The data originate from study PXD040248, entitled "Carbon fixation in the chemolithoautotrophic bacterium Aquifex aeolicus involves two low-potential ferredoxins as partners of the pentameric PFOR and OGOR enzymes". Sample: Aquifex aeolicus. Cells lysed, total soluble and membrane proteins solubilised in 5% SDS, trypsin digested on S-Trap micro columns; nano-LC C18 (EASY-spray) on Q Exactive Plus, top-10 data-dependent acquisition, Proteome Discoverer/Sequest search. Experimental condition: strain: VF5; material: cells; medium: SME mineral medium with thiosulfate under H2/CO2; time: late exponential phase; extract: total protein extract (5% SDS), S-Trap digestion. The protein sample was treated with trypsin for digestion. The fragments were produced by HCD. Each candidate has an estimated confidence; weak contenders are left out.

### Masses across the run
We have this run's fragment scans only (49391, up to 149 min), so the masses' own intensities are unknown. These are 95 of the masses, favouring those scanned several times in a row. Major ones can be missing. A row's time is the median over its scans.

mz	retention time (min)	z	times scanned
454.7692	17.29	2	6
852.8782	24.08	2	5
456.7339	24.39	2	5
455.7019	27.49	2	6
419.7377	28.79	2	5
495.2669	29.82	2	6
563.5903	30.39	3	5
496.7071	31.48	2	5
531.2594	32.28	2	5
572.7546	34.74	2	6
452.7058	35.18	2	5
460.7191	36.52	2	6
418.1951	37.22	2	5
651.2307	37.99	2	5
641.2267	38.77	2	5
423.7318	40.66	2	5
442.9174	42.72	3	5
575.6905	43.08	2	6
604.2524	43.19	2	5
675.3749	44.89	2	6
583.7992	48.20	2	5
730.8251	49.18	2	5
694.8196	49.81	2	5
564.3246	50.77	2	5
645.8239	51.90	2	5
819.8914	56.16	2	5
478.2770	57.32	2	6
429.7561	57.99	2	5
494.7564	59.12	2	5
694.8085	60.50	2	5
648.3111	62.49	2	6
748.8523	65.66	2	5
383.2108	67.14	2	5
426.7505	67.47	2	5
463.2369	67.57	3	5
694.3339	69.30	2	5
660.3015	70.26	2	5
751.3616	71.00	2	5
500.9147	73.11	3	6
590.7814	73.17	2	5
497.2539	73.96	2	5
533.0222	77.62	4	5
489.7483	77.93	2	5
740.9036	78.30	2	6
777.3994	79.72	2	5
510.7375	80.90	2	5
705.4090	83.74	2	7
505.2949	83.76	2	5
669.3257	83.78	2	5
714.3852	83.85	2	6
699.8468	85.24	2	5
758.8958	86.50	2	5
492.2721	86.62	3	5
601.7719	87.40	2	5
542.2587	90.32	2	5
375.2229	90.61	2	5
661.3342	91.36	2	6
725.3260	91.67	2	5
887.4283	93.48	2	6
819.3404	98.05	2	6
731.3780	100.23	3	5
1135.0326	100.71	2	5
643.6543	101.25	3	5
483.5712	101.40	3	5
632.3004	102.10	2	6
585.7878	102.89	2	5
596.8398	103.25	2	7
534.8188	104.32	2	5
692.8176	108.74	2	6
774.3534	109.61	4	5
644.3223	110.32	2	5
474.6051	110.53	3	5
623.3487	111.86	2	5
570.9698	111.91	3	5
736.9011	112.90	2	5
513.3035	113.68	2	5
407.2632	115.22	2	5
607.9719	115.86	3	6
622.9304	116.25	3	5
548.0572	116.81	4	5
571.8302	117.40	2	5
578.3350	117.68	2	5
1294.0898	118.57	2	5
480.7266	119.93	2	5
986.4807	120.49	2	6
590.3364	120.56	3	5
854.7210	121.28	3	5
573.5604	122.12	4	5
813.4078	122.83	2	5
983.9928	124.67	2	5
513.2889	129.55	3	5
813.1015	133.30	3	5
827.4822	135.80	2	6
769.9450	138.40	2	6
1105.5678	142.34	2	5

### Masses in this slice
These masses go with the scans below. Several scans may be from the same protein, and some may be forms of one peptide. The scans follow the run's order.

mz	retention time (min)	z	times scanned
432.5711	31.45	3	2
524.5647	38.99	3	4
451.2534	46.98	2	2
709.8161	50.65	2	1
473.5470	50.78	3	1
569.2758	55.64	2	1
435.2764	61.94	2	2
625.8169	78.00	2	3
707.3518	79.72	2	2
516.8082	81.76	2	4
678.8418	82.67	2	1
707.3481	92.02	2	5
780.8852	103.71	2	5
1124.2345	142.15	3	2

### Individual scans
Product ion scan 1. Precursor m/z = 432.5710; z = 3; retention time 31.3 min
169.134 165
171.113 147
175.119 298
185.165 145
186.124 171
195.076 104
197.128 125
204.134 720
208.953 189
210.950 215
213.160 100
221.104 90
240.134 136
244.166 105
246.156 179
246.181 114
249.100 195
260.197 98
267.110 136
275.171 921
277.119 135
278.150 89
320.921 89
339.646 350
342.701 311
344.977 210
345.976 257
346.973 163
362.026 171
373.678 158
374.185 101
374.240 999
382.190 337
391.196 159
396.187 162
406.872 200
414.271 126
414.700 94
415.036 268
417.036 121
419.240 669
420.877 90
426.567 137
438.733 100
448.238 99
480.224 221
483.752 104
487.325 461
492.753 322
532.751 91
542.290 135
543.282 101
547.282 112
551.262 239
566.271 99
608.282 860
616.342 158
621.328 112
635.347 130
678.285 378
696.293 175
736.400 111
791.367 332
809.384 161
Matches:
#1 EHKEGDIIVAGK (0.99)
Fragment assignments:
| m/z | ion |
|---|---|
| 374.240 | y4 |
| 275.171 | y3 |
| 204.134 | y2 |
| 487.325 | y5 |
| 678.285 | b6-H2O |
| 339.646 | b6-H2O++ |
| 791.367 | b7-H2O |
| 249.100 | b2-H2O |
| 696.293 | b6 |
| 186.124 | y2-H2O |
| 396.187 | b7-H2O++ |
| 809.384 | b7 |
| 426.567 | prec-H2O+++ |
| 267.110 | b2 |
| 244.166 | y5++ |

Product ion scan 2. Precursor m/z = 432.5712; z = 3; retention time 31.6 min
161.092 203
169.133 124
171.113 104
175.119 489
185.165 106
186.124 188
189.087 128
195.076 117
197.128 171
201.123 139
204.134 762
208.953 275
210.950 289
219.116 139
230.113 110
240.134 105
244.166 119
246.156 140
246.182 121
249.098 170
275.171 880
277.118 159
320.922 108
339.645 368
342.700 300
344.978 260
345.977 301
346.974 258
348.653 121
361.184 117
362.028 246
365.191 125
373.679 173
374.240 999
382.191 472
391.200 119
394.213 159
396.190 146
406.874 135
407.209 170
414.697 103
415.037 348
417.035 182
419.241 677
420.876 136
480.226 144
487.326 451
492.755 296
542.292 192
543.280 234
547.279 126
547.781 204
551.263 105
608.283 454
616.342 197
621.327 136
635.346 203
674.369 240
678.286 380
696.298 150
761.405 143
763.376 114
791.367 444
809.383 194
Same precursor as scan 1 and at about the same time. Recurring here: that scan's b6, b7, y2, y3, y4, y5 and y5++.
Matches:
#1 EHKEGDIIVAGK (0.90)
Fragment assignments:
| m/z | ion |
|---|---|
| 374.240 | y4 |
| 275.171 | y3 |
| 204.134 | y2 |
| 487.326 | y5 |
| 791.367 | b7-H2O |
| 678.286 | b6-H2O |
| 339.645 | b6-H2O++ |
| 809.383 | b7 |
| 186.124 | y2-H2O |
| 249.098 | b2-H2O |
| 696.298 | b6 |
| 396.190 | b7-H2O++ |
| 348.653 | b6++ |
| 244.166 | y5++ |

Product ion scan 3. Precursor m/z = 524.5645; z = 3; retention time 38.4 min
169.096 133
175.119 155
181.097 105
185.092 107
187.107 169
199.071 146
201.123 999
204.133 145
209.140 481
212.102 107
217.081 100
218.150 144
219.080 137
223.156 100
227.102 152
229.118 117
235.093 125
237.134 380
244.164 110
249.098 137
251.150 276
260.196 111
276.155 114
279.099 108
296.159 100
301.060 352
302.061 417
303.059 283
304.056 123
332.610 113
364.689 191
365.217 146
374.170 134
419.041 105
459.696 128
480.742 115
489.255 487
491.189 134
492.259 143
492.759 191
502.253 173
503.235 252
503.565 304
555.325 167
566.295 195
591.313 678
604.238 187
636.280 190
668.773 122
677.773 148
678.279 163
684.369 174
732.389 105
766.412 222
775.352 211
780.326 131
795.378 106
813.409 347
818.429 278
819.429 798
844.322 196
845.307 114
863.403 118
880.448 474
Matches:
#1 HVM[Oxidation]EDSEHPEFAK (0.90)
Fragment assignments:
| m/z | ion |
|---|---|
| 201.123 | y2-NH3 |
| 591.313 | y5 |
| 209.140 | a2 |
| 237.134 | b2 |
| 503.565 | prec-CH4SO+++ isotope |
| 503.235 | prec-CH4SO+++ |
| 844.322 | b7 |
| 364.689 | y6++ |
| 604.238 | b10++ |
| 678.279 | b11++ isotope |
| 677.773 | b11++ |
| 365.217 | y3 |
| 218.150 | y2 |
| 491.189 | b8++ |
| 374.170 | int PEF |
| 668.773 | b11-H2O++ |
| 296.159 | y5++ |

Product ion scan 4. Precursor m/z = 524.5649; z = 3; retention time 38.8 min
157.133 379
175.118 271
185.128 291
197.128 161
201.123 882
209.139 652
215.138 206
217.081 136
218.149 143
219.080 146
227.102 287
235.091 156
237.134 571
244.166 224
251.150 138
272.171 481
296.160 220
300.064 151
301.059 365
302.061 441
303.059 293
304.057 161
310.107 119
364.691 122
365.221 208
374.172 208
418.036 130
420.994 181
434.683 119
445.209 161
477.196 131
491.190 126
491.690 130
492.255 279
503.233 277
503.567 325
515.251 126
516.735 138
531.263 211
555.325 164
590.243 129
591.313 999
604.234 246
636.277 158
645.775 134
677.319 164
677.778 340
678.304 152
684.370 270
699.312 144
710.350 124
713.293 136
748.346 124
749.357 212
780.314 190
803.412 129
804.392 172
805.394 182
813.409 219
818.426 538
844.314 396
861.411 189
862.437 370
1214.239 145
Same precursor as scan 3 and at about the same time. Recurring here: that scan's b8++, b10++, b11++, y2, y3, y5, y5++ and y6++.
Matches:
#1 HVM[Oxidation]EDSEHPEFAK (0.99)
Fragment assignments:
| m/z | ion |
|---|---|
| 591.313 | y5 |
| 201.123 | y2-NH3 |
| 209.139 | a2 |
| 237.134 | b2 |
| 844.314 | b7 |
| 677.778 | b11++ |
| 503.567 | prec-CH4SO+++ isotope |
| 503.233 | prec-CH4SO+++ |
| 604.234 | b10++ |
| 296.160 | y5++ |
| 374.172 | int PEF |
| 365.221 | y3 |
| 780.314 | b7-CH4SO |
| 445.209 | int PEFA |
| 218.149 | y2 |
| 713.293 | b12++ |
| 491.690 | b8++ isotope |
| 491.190 | b8++ |
| 364.691 | y6++ |

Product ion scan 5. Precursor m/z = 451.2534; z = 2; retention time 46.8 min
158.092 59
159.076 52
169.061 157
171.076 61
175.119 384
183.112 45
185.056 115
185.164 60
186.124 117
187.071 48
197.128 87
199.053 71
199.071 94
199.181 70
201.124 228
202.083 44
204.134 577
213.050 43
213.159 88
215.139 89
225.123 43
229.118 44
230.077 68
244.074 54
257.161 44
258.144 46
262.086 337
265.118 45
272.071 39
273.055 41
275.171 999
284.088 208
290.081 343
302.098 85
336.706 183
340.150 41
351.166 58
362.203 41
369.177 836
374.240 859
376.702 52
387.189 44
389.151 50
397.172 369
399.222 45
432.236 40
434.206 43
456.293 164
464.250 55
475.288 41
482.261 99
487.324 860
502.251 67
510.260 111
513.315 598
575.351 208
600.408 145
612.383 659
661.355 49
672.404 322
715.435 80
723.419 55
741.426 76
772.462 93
Against scan 1, this peptide measures about 394.20 Da lighter. The peaks in common include scan 1's y2, y3, y4 and y5. Shifted by that mass: that scan's b6 to 302.098 (b3 here).
Matches:
#1 EGDIIVAGK (0.99)
Fragment assignments:
| m/z | ion |
|---|---|
| 275.171 | y3 |
| 487.324 | y5 |
| 374.240 | y4 |
| 204.134 | y2 |
| 397.172 | b4-H2O |
| 201.124 | int DI-CO |
| 284.088 | b3-H2O |
| 169.061 | b2-H2O |
| 600.408 | y6 |
| 186.124 | y2-H2O |
| 510.260 | b5-H2O |
| 772.462 | y8 |
| 213.159 | int IV |
| 302.098 | b3 |
| 715.435 | y7 |
| 185.164 | int IV-CO |
| 159.076 | a2 |
| 187.071 | b2 |
| 258.144 | y3-NH3 |
| 399.222 | int GDII |
| 229.118 | int DI |
| 257.161 | y3-H2O |

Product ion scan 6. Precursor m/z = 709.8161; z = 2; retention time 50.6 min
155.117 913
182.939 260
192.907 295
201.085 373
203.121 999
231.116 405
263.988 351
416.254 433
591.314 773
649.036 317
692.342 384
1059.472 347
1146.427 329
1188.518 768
Matches:
#1 VMEDSEHPEFAK (0.90)
Fragment assignments:
| m/z | ion |
|---|---|
| 203.121 | a2 |
| 591.314 | y5 |
| 1188.518 | y10 |
| 231.116 | b2 |
| 1059.472 | y9 |

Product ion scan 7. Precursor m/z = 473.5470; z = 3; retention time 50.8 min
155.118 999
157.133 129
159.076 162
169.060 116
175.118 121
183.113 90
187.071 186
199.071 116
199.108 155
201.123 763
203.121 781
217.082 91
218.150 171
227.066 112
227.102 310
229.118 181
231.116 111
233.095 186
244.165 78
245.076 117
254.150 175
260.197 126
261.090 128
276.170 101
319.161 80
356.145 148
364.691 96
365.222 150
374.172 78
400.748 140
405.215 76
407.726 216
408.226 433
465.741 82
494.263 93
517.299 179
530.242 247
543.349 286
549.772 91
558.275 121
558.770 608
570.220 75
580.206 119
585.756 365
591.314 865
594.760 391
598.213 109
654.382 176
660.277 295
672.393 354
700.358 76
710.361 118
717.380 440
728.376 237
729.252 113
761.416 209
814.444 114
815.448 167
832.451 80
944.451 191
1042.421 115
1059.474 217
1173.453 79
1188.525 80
Same neutral mass as scan 6, in a different charge state and at about the same time. The peaks in common include that scan's b2, y5, y9 and y10.
Matches:
#1 VMEDSEHPEFAK (0.99)
Fragment assignments:
| m/z | ion |
|---|---|
| 591.314 | y5 |
| 203.121 | a2 |
| 201.123 | y2-NH3 |
| 594.760 | y10++ |
| 585.756 | y10-H2O++ |
| 660.277 | y11++ |
| 530.242 | y9++ |
| 728.376 | y6 |
| 1059.474 | y9 |
| 944.451 | y8 |
| 218.150 | y2 |
| 365.222 | y3 |
| 710.361 | y6-H2O |
| 231.116 | b2 |
| 364.691 | y6++ |
| 494.263 | y4 |
| 183.113 | y3++ |
| 1188.525 | y10 |
| 374.172 | int PEF |

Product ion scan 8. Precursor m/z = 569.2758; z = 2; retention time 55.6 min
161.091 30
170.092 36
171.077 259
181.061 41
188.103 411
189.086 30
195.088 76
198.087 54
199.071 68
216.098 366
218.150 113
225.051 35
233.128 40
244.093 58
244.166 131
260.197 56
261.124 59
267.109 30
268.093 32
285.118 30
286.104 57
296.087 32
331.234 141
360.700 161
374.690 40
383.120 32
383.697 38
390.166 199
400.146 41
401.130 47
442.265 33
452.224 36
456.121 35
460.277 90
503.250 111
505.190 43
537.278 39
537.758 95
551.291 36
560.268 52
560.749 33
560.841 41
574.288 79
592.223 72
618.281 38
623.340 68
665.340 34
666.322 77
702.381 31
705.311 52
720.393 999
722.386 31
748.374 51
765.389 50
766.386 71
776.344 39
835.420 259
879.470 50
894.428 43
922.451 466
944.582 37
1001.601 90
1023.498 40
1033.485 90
Matches:
#1 NTSDPYELAK (0.99)
Fragment assignments:
| m/z | ion |
|---|---|
| 720.393 | y6 |
| 922.451 | y8 |
| 188.103 | a2 |
| 216.098 | b2 |
| 171.077 | int TS-H2O |
| 835.420 | y7 |
| 390.166 | int PYE |
| 360.700 | y6++ |
| 331.234 | y3 |
| 218.150 | y2 |
| 503.250 | y9-H2O++ |
| 460.277 | y4 |
| 574.288 | int PYELA |
| 199.071 | b2-NH3 |
| 623.340 | y5 |
| 261.124 | int PY |
| 286.104 | b3-NH3 |
| 198.087 | b2-H2O |
| 560.268 | prec-H2O++ |
| 401.130 | b4-NH3 |
| 505.190 | int DPYE |
| 400.146 | b4-H2O |
| 233.128 | int PY-CO |
| 1023.498 | y9 |
| 442.265 | y4-H2O |
| 702.381 | y6-H2O |
| 161.091 | int TS-CO |
| 189.086 | int TS |
| 285.118 | b3-H2O |

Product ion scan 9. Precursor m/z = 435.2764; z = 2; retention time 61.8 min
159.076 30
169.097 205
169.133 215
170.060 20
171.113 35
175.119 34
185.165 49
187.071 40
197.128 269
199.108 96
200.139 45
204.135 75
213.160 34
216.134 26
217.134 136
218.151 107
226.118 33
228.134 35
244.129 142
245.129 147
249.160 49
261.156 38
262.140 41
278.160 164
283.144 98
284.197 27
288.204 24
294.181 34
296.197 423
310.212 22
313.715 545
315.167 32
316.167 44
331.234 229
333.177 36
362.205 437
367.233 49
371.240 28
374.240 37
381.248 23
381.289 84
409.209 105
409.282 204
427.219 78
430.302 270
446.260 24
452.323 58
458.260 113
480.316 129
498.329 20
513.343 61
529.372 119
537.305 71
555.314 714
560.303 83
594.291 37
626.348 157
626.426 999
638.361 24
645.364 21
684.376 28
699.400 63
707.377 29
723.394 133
Matches:
#1 SGVPVVIAK (0.99)
Fragment assignments:
| m/z | ion |
|---|---|
| 626.426 | y6 |
| 313.715 | y6++ |
| 296.197 | int VPV |
| 430.302 | y4 |
| 331.234 | y3 |
| 409.282 | int PVVI |
| 244.129 | b3 |
| 480.316 | int PVVIA |
| 529.372 | y5 |
| 218.151 | y2 |
| 200.139 | y2-H2O |
| 226.118 | b3-H2O |
| 284.197 | int VIA |
| 216.134 | a3 |

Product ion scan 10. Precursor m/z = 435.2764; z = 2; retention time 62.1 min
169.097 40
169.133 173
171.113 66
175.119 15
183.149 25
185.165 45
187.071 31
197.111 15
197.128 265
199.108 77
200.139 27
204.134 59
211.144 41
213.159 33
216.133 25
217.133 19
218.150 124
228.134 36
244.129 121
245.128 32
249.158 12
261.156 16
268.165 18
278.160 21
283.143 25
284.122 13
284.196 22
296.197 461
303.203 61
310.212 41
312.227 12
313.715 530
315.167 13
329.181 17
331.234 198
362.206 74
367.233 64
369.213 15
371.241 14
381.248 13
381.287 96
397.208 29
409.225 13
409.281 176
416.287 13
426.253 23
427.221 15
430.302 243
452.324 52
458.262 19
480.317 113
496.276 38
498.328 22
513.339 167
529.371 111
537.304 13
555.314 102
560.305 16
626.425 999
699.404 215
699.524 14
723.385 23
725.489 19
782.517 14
The same precursor as scan 9 and at about the same time. Recurring here: that scan's b3, y2, y3, y4, y5, y6 and y6++.
Matches:
#1 SGVPVVIAK (0.99)
Fragment assignments:
| m/z | ion |
|---|---|
| 626.425 | y6 |
| 313.715 | y6++ |
| 296.197 | int VPV |
| 197.128 | int VP |
| 430.302 | y4 |
| 331.234 | y3 |
| 409.281 | int PVVI |
| 169.133 | int VP-CO |
| 218.150 | y2 |
| 244.129 | b3 |
| 480.317 | int PVVIA |
| 529.371 | y5 |
| 185.165 | int VI-CO |
| 213.159 | int VI |
| 200.139 | y2-H2O |
| 216.133 | a3 |
| 284.196 | int VIA |
| 725.489 | y7 |
| 782.517 | y8 |
| 312.227 | int VVI |

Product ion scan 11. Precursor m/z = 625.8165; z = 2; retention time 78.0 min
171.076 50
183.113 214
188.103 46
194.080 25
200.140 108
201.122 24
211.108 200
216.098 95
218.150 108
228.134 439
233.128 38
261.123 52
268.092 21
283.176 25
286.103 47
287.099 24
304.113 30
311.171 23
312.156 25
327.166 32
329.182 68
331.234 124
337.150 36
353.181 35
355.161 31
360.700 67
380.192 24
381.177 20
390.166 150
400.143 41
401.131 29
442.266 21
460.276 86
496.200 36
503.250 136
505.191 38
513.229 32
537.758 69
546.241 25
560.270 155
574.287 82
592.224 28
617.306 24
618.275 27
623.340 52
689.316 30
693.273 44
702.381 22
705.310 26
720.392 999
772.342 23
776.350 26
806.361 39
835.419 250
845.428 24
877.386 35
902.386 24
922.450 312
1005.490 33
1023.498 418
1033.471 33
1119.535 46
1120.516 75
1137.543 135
Relative to scan 8, this peptide measures about 113.08 Da heavier. Recurring here: scan 8's y3, y4, y5, y6, y6++, y7, y8 and y9. Moved by the same mass: scan 8's b2 to 329.182 (b3 here).
Matches:
#1 LNTSDPYELAK (0.99)
Fragment assignments:
| m/z | ion |
|---|---|
| 720.392 | y6 |
| 228.134 | b2 |
| 1023.498 | y9 |
| 922.450 | y8 |
| 835.419 | y7 |
| 211.108 | b2-NH3 |
| 560.270 | y10-H2O++ |
| 390.166 | int PYE |
| 503.250 | y9-H2O++ |
| 1137.543 | y10 |
| 331.234 | y3 |
| 200.140 | a2 |
| 218.150 | y2 |
| 216.098 | int NT |
| 460.276 | y4 |
| 574.287 | int PYELA |
| 1120.516 | y10-NH3 |
| 329.182 | b3 |
| 360.700 | y6++ |
| 623.340 | y5 |
| 261.123 | int PY |
| 286.103 | int TSD-H2O |
| 188.103 | int NT-CO |
| 1119.535 | y10-H2O |
| 233.128 | int PY-CO |
| 505.191 | int DPYE |
| 1005.490 | y9-H2O |
| 513.229 | b5-H2O |
| 304.113 | int TSD |
| 312.156 | b3-NH3 |
| 201.122 | y2-NH3 |
| 617.306 | prec-NH3++ |
| 902.386 | b8-H2O |
| 311.171 | b3-H2O |
| 702.381 | y6-H2O |
| 442.266 | y4-H2O |

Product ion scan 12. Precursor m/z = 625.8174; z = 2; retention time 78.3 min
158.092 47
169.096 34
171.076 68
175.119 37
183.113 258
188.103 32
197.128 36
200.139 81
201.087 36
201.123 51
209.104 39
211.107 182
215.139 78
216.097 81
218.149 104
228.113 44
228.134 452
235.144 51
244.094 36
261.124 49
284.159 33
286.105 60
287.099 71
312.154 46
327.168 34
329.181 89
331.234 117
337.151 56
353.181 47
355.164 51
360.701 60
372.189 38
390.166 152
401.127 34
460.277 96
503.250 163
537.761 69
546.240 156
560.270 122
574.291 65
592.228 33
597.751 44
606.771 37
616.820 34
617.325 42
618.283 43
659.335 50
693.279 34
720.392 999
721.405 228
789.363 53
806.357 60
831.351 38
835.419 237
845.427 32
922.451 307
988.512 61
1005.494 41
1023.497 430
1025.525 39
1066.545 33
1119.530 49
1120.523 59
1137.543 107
Same precursor as scan 11 and at about the same time. The peaks in common include that scan's y3, y4, y6, y6++, y7, y8, y9 and y10.
Matches:
#1 LNTSDPYELAK (0.99)
Fragment assignments:
| m/z | ion |
|---|---|
| 720.392 | y6 |
| 228.134 | b2 |
| 1023.497 | y9 |
| 922.451 | y8 |
| 835.419 | y7 |
| 211.107 | b2-NH3 |
| 503.250 | y9-H2O++ |
| 390.166 | int PYE |
| 560.270 | y10-H2O++ |
| 331.234 | y3 |
| 1137.543 | y10 |
| 218.149 | y2 |
| 460.277 | y4 |
| 329.181 | b3 |
| 216.097 | int NT |
| 200.139 | a2 |
| 574.291 | int PYELA |
| 360.701 | y6++ |
| 1120.523 | y10-NH3 |
| 201.123 | y2-NH3 |
| 261.124 | int PY |
| 1119.530 | y10-H2O |
| 312.154 | b3-NH3 |
| 1005.494 | y9-H2O |
| 188.103 | int NT-CO |

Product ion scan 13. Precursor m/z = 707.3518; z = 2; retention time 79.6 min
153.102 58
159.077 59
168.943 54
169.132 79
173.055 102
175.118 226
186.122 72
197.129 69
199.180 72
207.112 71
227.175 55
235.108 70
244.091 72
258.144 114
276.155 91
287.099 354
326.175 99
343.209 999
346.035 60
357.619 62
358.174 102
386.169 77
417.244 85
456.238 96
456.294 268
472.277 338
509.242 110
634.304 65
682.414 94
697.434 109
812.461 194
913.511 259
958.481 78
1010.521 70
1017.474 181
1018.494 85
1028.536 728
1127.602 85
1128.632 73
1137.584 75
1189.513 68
Matches:
#1 GDNVDTDQIIPAR (0.99)
Fragment assignments:
| m/z | ion |
|---|---|
| 343.209 | y3 |
| 1028.536 | y9 |
| 287.099 | b3 |
| 456.294 | y4 |
| 913.511 | y8 |
| 175.118 | y1 |
| 812.461 | y7 |
| 697.434 | y6 |
| 358.174 | a4 |
| 173.055 | b2 |
| 1127.602 | y10 |
| 386.169 | b4 |
| 244.091 | int DQ |
| 199.180 | int II-CO |
| 1010.521 | y9-H2O |
| 227.175 | int II |

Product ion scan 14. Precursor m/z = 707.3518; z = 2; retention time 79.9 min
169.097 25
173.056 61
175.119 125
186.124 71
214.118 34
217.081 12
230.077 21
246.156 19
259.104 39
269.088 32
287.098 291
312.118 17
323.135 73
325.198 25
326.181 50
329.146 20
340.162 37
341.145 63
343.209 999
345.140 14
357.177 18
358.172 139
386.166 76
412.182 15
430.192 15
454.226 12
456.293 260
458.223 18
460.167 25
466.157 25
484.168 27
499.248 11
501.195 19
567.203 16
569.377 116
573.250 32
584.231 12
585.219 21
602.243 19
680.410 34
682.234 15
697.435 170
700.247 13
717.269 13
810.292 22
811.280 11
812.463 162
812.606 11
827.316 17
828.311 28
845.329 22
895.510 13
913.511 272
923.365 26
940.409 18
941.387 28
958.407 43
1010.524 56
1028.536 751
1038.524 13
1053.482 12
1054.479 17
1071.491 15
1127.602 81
The same precursor as scan 13 and at about the same time. Shared peaks include that scan's y1, y3, y4, y6, y7, y8, y9 and y10.
Matches:
#1 GDNVDTDQIIPAR (0.99)
Fragment assignments:
| m/z | ion |
|---|---|
| 343.209 | y3 |
| 1028.536 | y9 |
| 287.098 | b3 |
| 913.511 | y8 |
| 456.293 | y4 |
| 697.435 | y6 |
| 812.463 | y7 |
| 358.172 | a4 |
| 175.119 | y1 |
| 569.377 | y5 |
| 1127.602 | y10 |
| 386.166 | b4 |
| 186.124 | int NV-CO |
| 173.056 | b2 |
| 1010.524 | y9-H2O |
| 326.181 | y3-NH3 |
| 958.407 | b9 |
| 259.104 | a3 |
| 680.410 | y6-NH3 |
| 214.118 | int NV |
| 269.088 | b3-H2O |
| 941.387 | b9-NH3 |
| 484.168 | b5-NH3 |
| 325.198 | y3-H2O |
| 460.167 | int DTDQ |
| 169.097 | int PA |
| 845.329 | b8 |
| 230.077 | int DN |
| 585.219 | b6-NH3 |
| 329.146 | int DNV |
| 501.195 | b5 |
| 602.243 | b6 |
| 246.156 | y2 |
| 940.409 | b9-H2O |
| 357.177 | int DQI |
| 458.223 | int TDQI |
| 827.316 | b8-H2O |
| 430.192 | int NVDT |
| 1071.491 | b10 |
| 345.140 | int TDQ |
| 700.247 | b7-NH3 |
| 717.269 | b7 |
| 217.081 | int DT |
| 584.231 | b6-H2O |
| 1053.482 | b10-H2O |

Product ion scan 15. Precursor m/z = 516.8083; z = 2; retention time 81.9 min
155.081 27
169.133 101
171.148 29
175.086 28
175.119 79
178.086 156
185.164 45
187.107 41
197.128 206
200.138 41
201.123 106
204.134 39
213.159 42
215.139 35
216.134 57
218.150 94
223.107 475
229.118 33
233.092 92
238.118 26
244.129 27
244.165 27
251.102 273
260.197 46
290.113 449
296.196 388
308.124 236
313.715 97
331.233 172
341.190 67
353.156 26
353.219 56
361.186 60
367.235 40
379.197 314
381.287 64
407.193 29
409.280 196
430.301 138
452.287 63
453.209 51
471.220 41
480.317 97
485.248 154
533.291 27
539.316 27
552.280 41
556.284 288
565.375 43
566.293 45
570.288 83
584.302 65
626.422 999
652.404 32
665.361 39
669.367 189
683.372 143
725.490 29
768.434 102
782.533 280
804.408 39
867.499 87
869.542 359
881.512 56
Compared with scan 9, this peptide measures about 163.06 Da heavier. Recurring here: scan 9's y2, y3, y4, y6 and y6++. Moved by the same mass: scan 9's b3 to 407.193 (b4 here).
Matches:
#1 YSGVPVVIAK (0.99)
Fragment assignments:
| m/z | ion |
|---|---|
| 626.422 | y6 |
| 223.107 | a2 |
| 290.113 | b3-H2O |
| 296.196 | int VPV |
| 869.542 | y9 |
| 379.197 | a4 |
| 251.102 | b2 |
| 308.124 | b3 |
| 197.128 | int VP |
| 409.280 | int PVVI |
| 331.233 | y3 |
| 430.301 | y4 |
| 201.123 | y2-NH3 |
| 169.133 | int VP-CO |
| 313.715 | y6++ |
| 480.317 | int PVVIA |
| 218.150 | y2 |
| 233.092 | b2-H2O |
| 353.219 | int GVPV |
| 185.164 | int VI-CO |
| 213.159 | int VI |
| 200.138 | y2-H2O |
| 725.490 | y7 |
| 407.193 | b4 |
| 244.129 | int SGV |

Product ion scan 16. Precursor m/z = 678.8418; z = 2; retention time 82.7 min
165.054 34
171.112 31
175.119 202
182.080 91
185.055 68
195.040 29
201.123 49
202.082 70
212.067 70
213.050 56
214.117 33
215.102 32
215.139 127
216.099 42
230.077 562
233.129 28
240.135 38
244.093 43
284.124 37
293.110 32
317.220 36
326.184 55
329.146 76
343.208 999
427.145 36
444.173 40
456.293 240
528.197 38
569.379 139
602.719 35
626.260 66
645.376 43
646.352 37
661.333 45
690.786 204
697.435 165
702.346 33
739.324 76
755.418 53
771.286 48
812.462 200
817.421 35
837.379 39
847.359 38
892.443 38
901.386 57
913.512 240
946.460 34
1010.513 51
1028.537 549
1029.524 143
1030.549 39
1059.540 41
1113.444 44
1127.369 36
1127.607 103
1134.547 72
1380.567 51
Relative to scan 13, the neutral mass is about 57.02 Da lighter. The peaks in common include scan 13's y1, y3, y4, y6, y7, y8, y9 and y10. Shifted by that mass: that scan's b3 to 230.077 (b2 here), b4 to 329.146 (b3 here).
Matches:
#1 DNVDTDQIIPAR (0.99)
Fragment assignments:
| m/z | ion |
|---|---|
| 343.208 | y3 |
| 230.077 | b2 |
| 1028.537 | y9 |
| 456.293 | y4 |
| 913.512 | y8 |
| 175.119 | y1 |
| 812.462 | y7 |
| 697.435 | y6 |
| 569.379 | y5 |
| 1127.607 | y10 |
| 329.146 | b3 |
| 212.067 | b2-H2O |
| 202.082 | a2 |
| 901.386 | b8 |
| 213.050 | b2-NH3 |
| 326.184 | y3-NH3 |
| 771.286 | b7-NH3 |
| 244.093 | int DQ |
| 216.099 | int DQ-CO |
| 444.173 | b4 |
| 528.197 | b5-NH3 |
| 427.145 | b4-NH3 |
| 214.117 | int NV |
| 215.102 | int VD |

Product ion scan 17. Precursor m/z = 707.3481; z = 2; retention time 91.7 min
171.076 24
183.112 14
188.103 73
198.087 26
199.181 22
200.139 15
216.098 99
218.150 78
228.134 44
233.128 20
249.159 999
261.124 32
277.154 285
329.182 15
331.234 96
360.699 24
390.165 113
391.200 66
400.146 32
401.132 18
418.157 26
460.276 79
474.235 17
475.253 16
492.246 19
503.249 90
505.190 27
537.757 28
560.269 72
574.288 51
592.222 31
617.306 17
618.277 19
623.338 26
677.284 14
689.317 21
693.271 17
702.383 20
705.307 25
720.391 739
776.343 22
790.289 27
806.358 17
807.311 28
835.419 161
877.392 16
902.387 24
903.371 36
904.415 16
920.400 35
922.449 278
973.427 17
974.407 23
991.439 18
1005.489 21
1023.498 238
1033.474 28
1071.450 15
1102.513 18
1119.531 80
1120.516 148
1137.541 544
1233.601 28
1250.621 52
Against scan 12, the neutral mass is about 163.06 Da heavier. The peaks in common include scan 12's y3, y4, y6, y6++, y7, y8, y9 and y10. Shifted by that mass: scan 12's b2 to 391.200 (b3 here), b3 to 492.246 (b4 here).
Matches:
#1 YLNTSDPYELAK (0.99)
Fragment assignments:
| m/z | ion |
|---|---|
| 249.159 | a2 |
| 720.391 | y6 |
| 1137.541 | y10 |
| 277.154 | b2 |
| 922.449 | y8 |
| 1023.498 | y9 |
| 835.419 | y7 |
| 1120.516 | y10-NH3 |
| 390.165 | int PYE |
| 216.098 | int NT |
| 331.234 | y3 |
| 503.249 | y9-H2O++ |
| 1119.531 | y10-H2O |
| 460.276 | y4 |
| 218.150 | y2 |
| 188.103 | int NT-CO |
| 560.269 | y10-H2O++ |
| 391.200 | b3 |
| 1250.621 | y11 |
| 574.288 | int PYELA |
| 228.134 | int LN |
| 261.124 | int PY |
| 1233.601 | y11-NH3 |
| 505.190 | int DPYE |
| 198.087 | int NT-H2O |
| 418.157 | int NTSD |
| 623.338 | y5 |
| 360.699 | y6++ |
| 1005.489 | y9-H2O |
| 233.128 | int PY-CO |
| 702.383 | y6-H2O |
| 492.246 | b4 |
| 474.235 | b4-H2O |
| 617.306 | y11-NH3++ |
| 200.139 | y2-H2O |
| 329.182 | int LNT |

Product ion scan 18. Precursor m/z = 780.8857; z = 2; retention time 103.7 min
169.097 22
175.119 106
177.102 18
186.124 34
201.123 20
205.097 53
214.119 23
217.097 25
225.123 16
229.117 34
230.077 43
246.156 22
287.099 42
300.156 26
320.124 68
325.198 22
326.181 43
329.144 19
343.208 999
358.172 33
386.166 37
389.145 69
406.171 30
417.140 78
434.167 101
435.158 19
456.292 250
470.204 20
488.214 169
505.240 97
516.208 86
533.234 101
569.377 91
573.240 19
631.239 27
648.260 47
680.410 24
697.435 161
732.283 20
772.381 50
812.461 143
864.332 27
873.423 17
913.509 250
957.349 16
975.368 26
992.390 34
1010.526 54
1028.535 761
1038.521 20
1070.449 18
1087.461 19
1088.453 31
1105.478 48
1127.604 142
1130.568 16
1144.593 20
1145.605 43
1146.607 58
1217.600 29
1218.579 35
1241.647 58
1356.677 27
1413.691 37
Relative to scan 13, the neutral mass is about 147.07 Da heavier. Shared peaks include scan 13's y1, y3, y4, y6, y7, y8, y9 and y10. Shifted by that mass: that scan's b2 to 320.124 (b3 here), b3 to 434.167 (b4 here), b4 to 533.234 (b5 here).
Matches:
#1 FGDNVDTDQIIPAR (0.99)
Fragment assignments:
| m/z | ion |
|---|---|
| 343.208 | y3 |
| 1028.535 | y9 |
| 913.509 | y8 |
| 456.292 | y4 |
| 697.435 | y6 |
| 812.461 | y7 |
| 1127.604 | y10 |
| 175.119 | y1 |
| 533.234 | b5 |
| 434.167 | b4 |
| 505.240 | a5 |
| 569.377 | y5 |
| 516.208 | b5-NH3 |
| 417.140 | b4-NH3 |
| 320.124 | b3 |
| 1241.647 | y11 |
| 1010.526 | y9-H2O |
| 205.097 | b2 |
| 1105.478 | b10 |
| 648.260 | b6 |
| 230.077 | int DN |
| 326.181 | y3-NH3 |
| 287.099 | int GDN |
| 1413.691 | y13 |
| 386.166 | int GDNV |
| 992.390 | b9 |
| 186.124 | int NV-CO |
| 1088.453 | b10-NH3 |
| 406.171 | a4 |
| 1356.677 | y12 |
| 864.332 | b8 |
| 631.239 | b6-NH3 |
| 975.368 | b9-NH3 |
| 680.410 | y6-NH3 |
| 214.119 | int NV |
| 169.097 | int PA |
| 325.198 | y3-H2O |
| 246.156 | y2 |
| 732.283 | b7-NH3 |
| 1087.461 | b10-H2O |
| 329.144 | int DNV |
| 177.102 | a2 |

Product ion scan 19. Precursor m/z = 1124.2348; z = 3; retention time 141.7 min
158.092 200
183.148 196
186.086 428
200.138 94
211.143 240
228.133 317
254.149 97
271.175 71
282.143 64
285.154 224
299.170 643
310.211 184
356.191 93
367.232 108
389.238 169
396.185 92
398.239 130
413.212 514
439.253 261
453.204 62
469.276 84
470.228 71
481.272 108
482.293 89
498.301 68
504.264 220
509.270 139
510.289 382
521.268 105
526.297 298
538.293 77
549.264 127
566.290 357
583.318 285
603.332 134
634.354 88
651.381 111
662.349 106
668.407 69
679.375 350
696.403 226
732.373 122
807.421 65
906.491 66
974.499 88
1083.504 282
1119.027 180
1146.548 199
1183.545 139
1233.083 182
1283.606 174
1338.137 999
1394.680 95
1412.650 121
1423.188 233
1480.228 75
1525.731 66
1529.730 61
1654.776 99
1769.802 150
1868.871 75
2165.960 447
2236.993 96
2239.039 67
Matches:
#1 NAINIGLPIVEAPEAVDEIEHGDEIEVDLEK (0.99)
Fragment assignments:
| m/z | ion |
|---|---|
| 1338.137 | y24++ |
| 299.170 | b3 |
| 413.212 | b4 |
| 186.086 | b2 |
| 510.289 | int PIVEA |
| 566.290 | b6-NH3 |
| 679.375 | b7-NH3 |
| 228.133 | int IN |
| 526.297 | b5 |
| 583.318 | b6 |
| 1083.504 | y19++ |
| 439.253 | int PIVE |
| 211.143 | int LP |
| 1423.188 | y26++ |
| 696.403 | b7 |
| 285.154 | int NIG |
| 504.264 | y4 |
| 158.092 | a2 |
| 1146.548 | y10 |
| 183.148 | int LP-CO |
| 310.211 | int PIV |
| 1233.083 | y22++ |
| 1119.027 | y20++ |
| 1283.606 | y11 |
| 389.238 | y3 |
| 1769.802 | y15 |
| 1183.545 | y21++ |
| 509.270 | b5-NH3 |
| 603.332 | y5 |
| 398.239 | int INIG |
| 732.373 | y6 |
| 1412.650 | y12 |
| 1654.776 | y14 |
| 1394.680 | y25++ |
| 200.138 | int IN-CO |
| 396.185 | b4-NH3 |
| 974.499 | y8 |
| 1868.871 | y16 |
| 271.175 | a3 |
| 668.407 | a7 |
| 498.301 | a5 |
| 1525.731 | y13 |
| 282.143 | b3-NH3 |

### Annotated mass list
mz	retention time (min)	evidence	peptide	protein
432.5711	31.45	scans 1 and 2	EHKEGDIIVAGK	leuD
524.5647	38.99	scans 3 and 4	HVM[Oxidation]EDSEHPEFAK	leuD
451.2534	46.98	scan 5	EGDIIVAGK	leuD
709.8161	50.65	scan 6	VMEDSEHPEFAK	leuD
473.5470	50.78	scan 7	VMEDSEHPEFAK	leuD
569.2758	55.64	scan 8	NTSDPYELAK	leuD
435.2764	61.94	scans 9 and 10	SGVPVVIAK	leuD
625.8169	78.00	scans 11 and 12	LNTSDPYELAK	leuD
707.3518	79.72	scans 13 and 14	GDNVDTDQIIPAR	leuD
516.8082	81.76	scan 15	YSGVPVVIAK	leuD
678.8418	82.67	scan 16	DNVDTDQIIPAR	leuD
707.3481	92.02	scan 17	YLNTSDPYELAK	leuD
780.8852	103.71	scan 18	FGDNVDTDQIIPAR	leuD
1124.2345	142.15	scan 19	NAINIGLPIVEAPEAVDEIEHGDEIEVDLEK	leuD

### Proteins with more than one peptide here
- Scans 1, 2, 3, 4, 5, 6, 7, 8, 9, 10, 11, 12, 13, 14, 15, 16, 17, 18 and 19: 13 peptides of 3-isopropylmalate dehydratase small subunit (leuD, O67399). These scans cover residues 12-62, 79-88 and 97-127 of its 168 residues.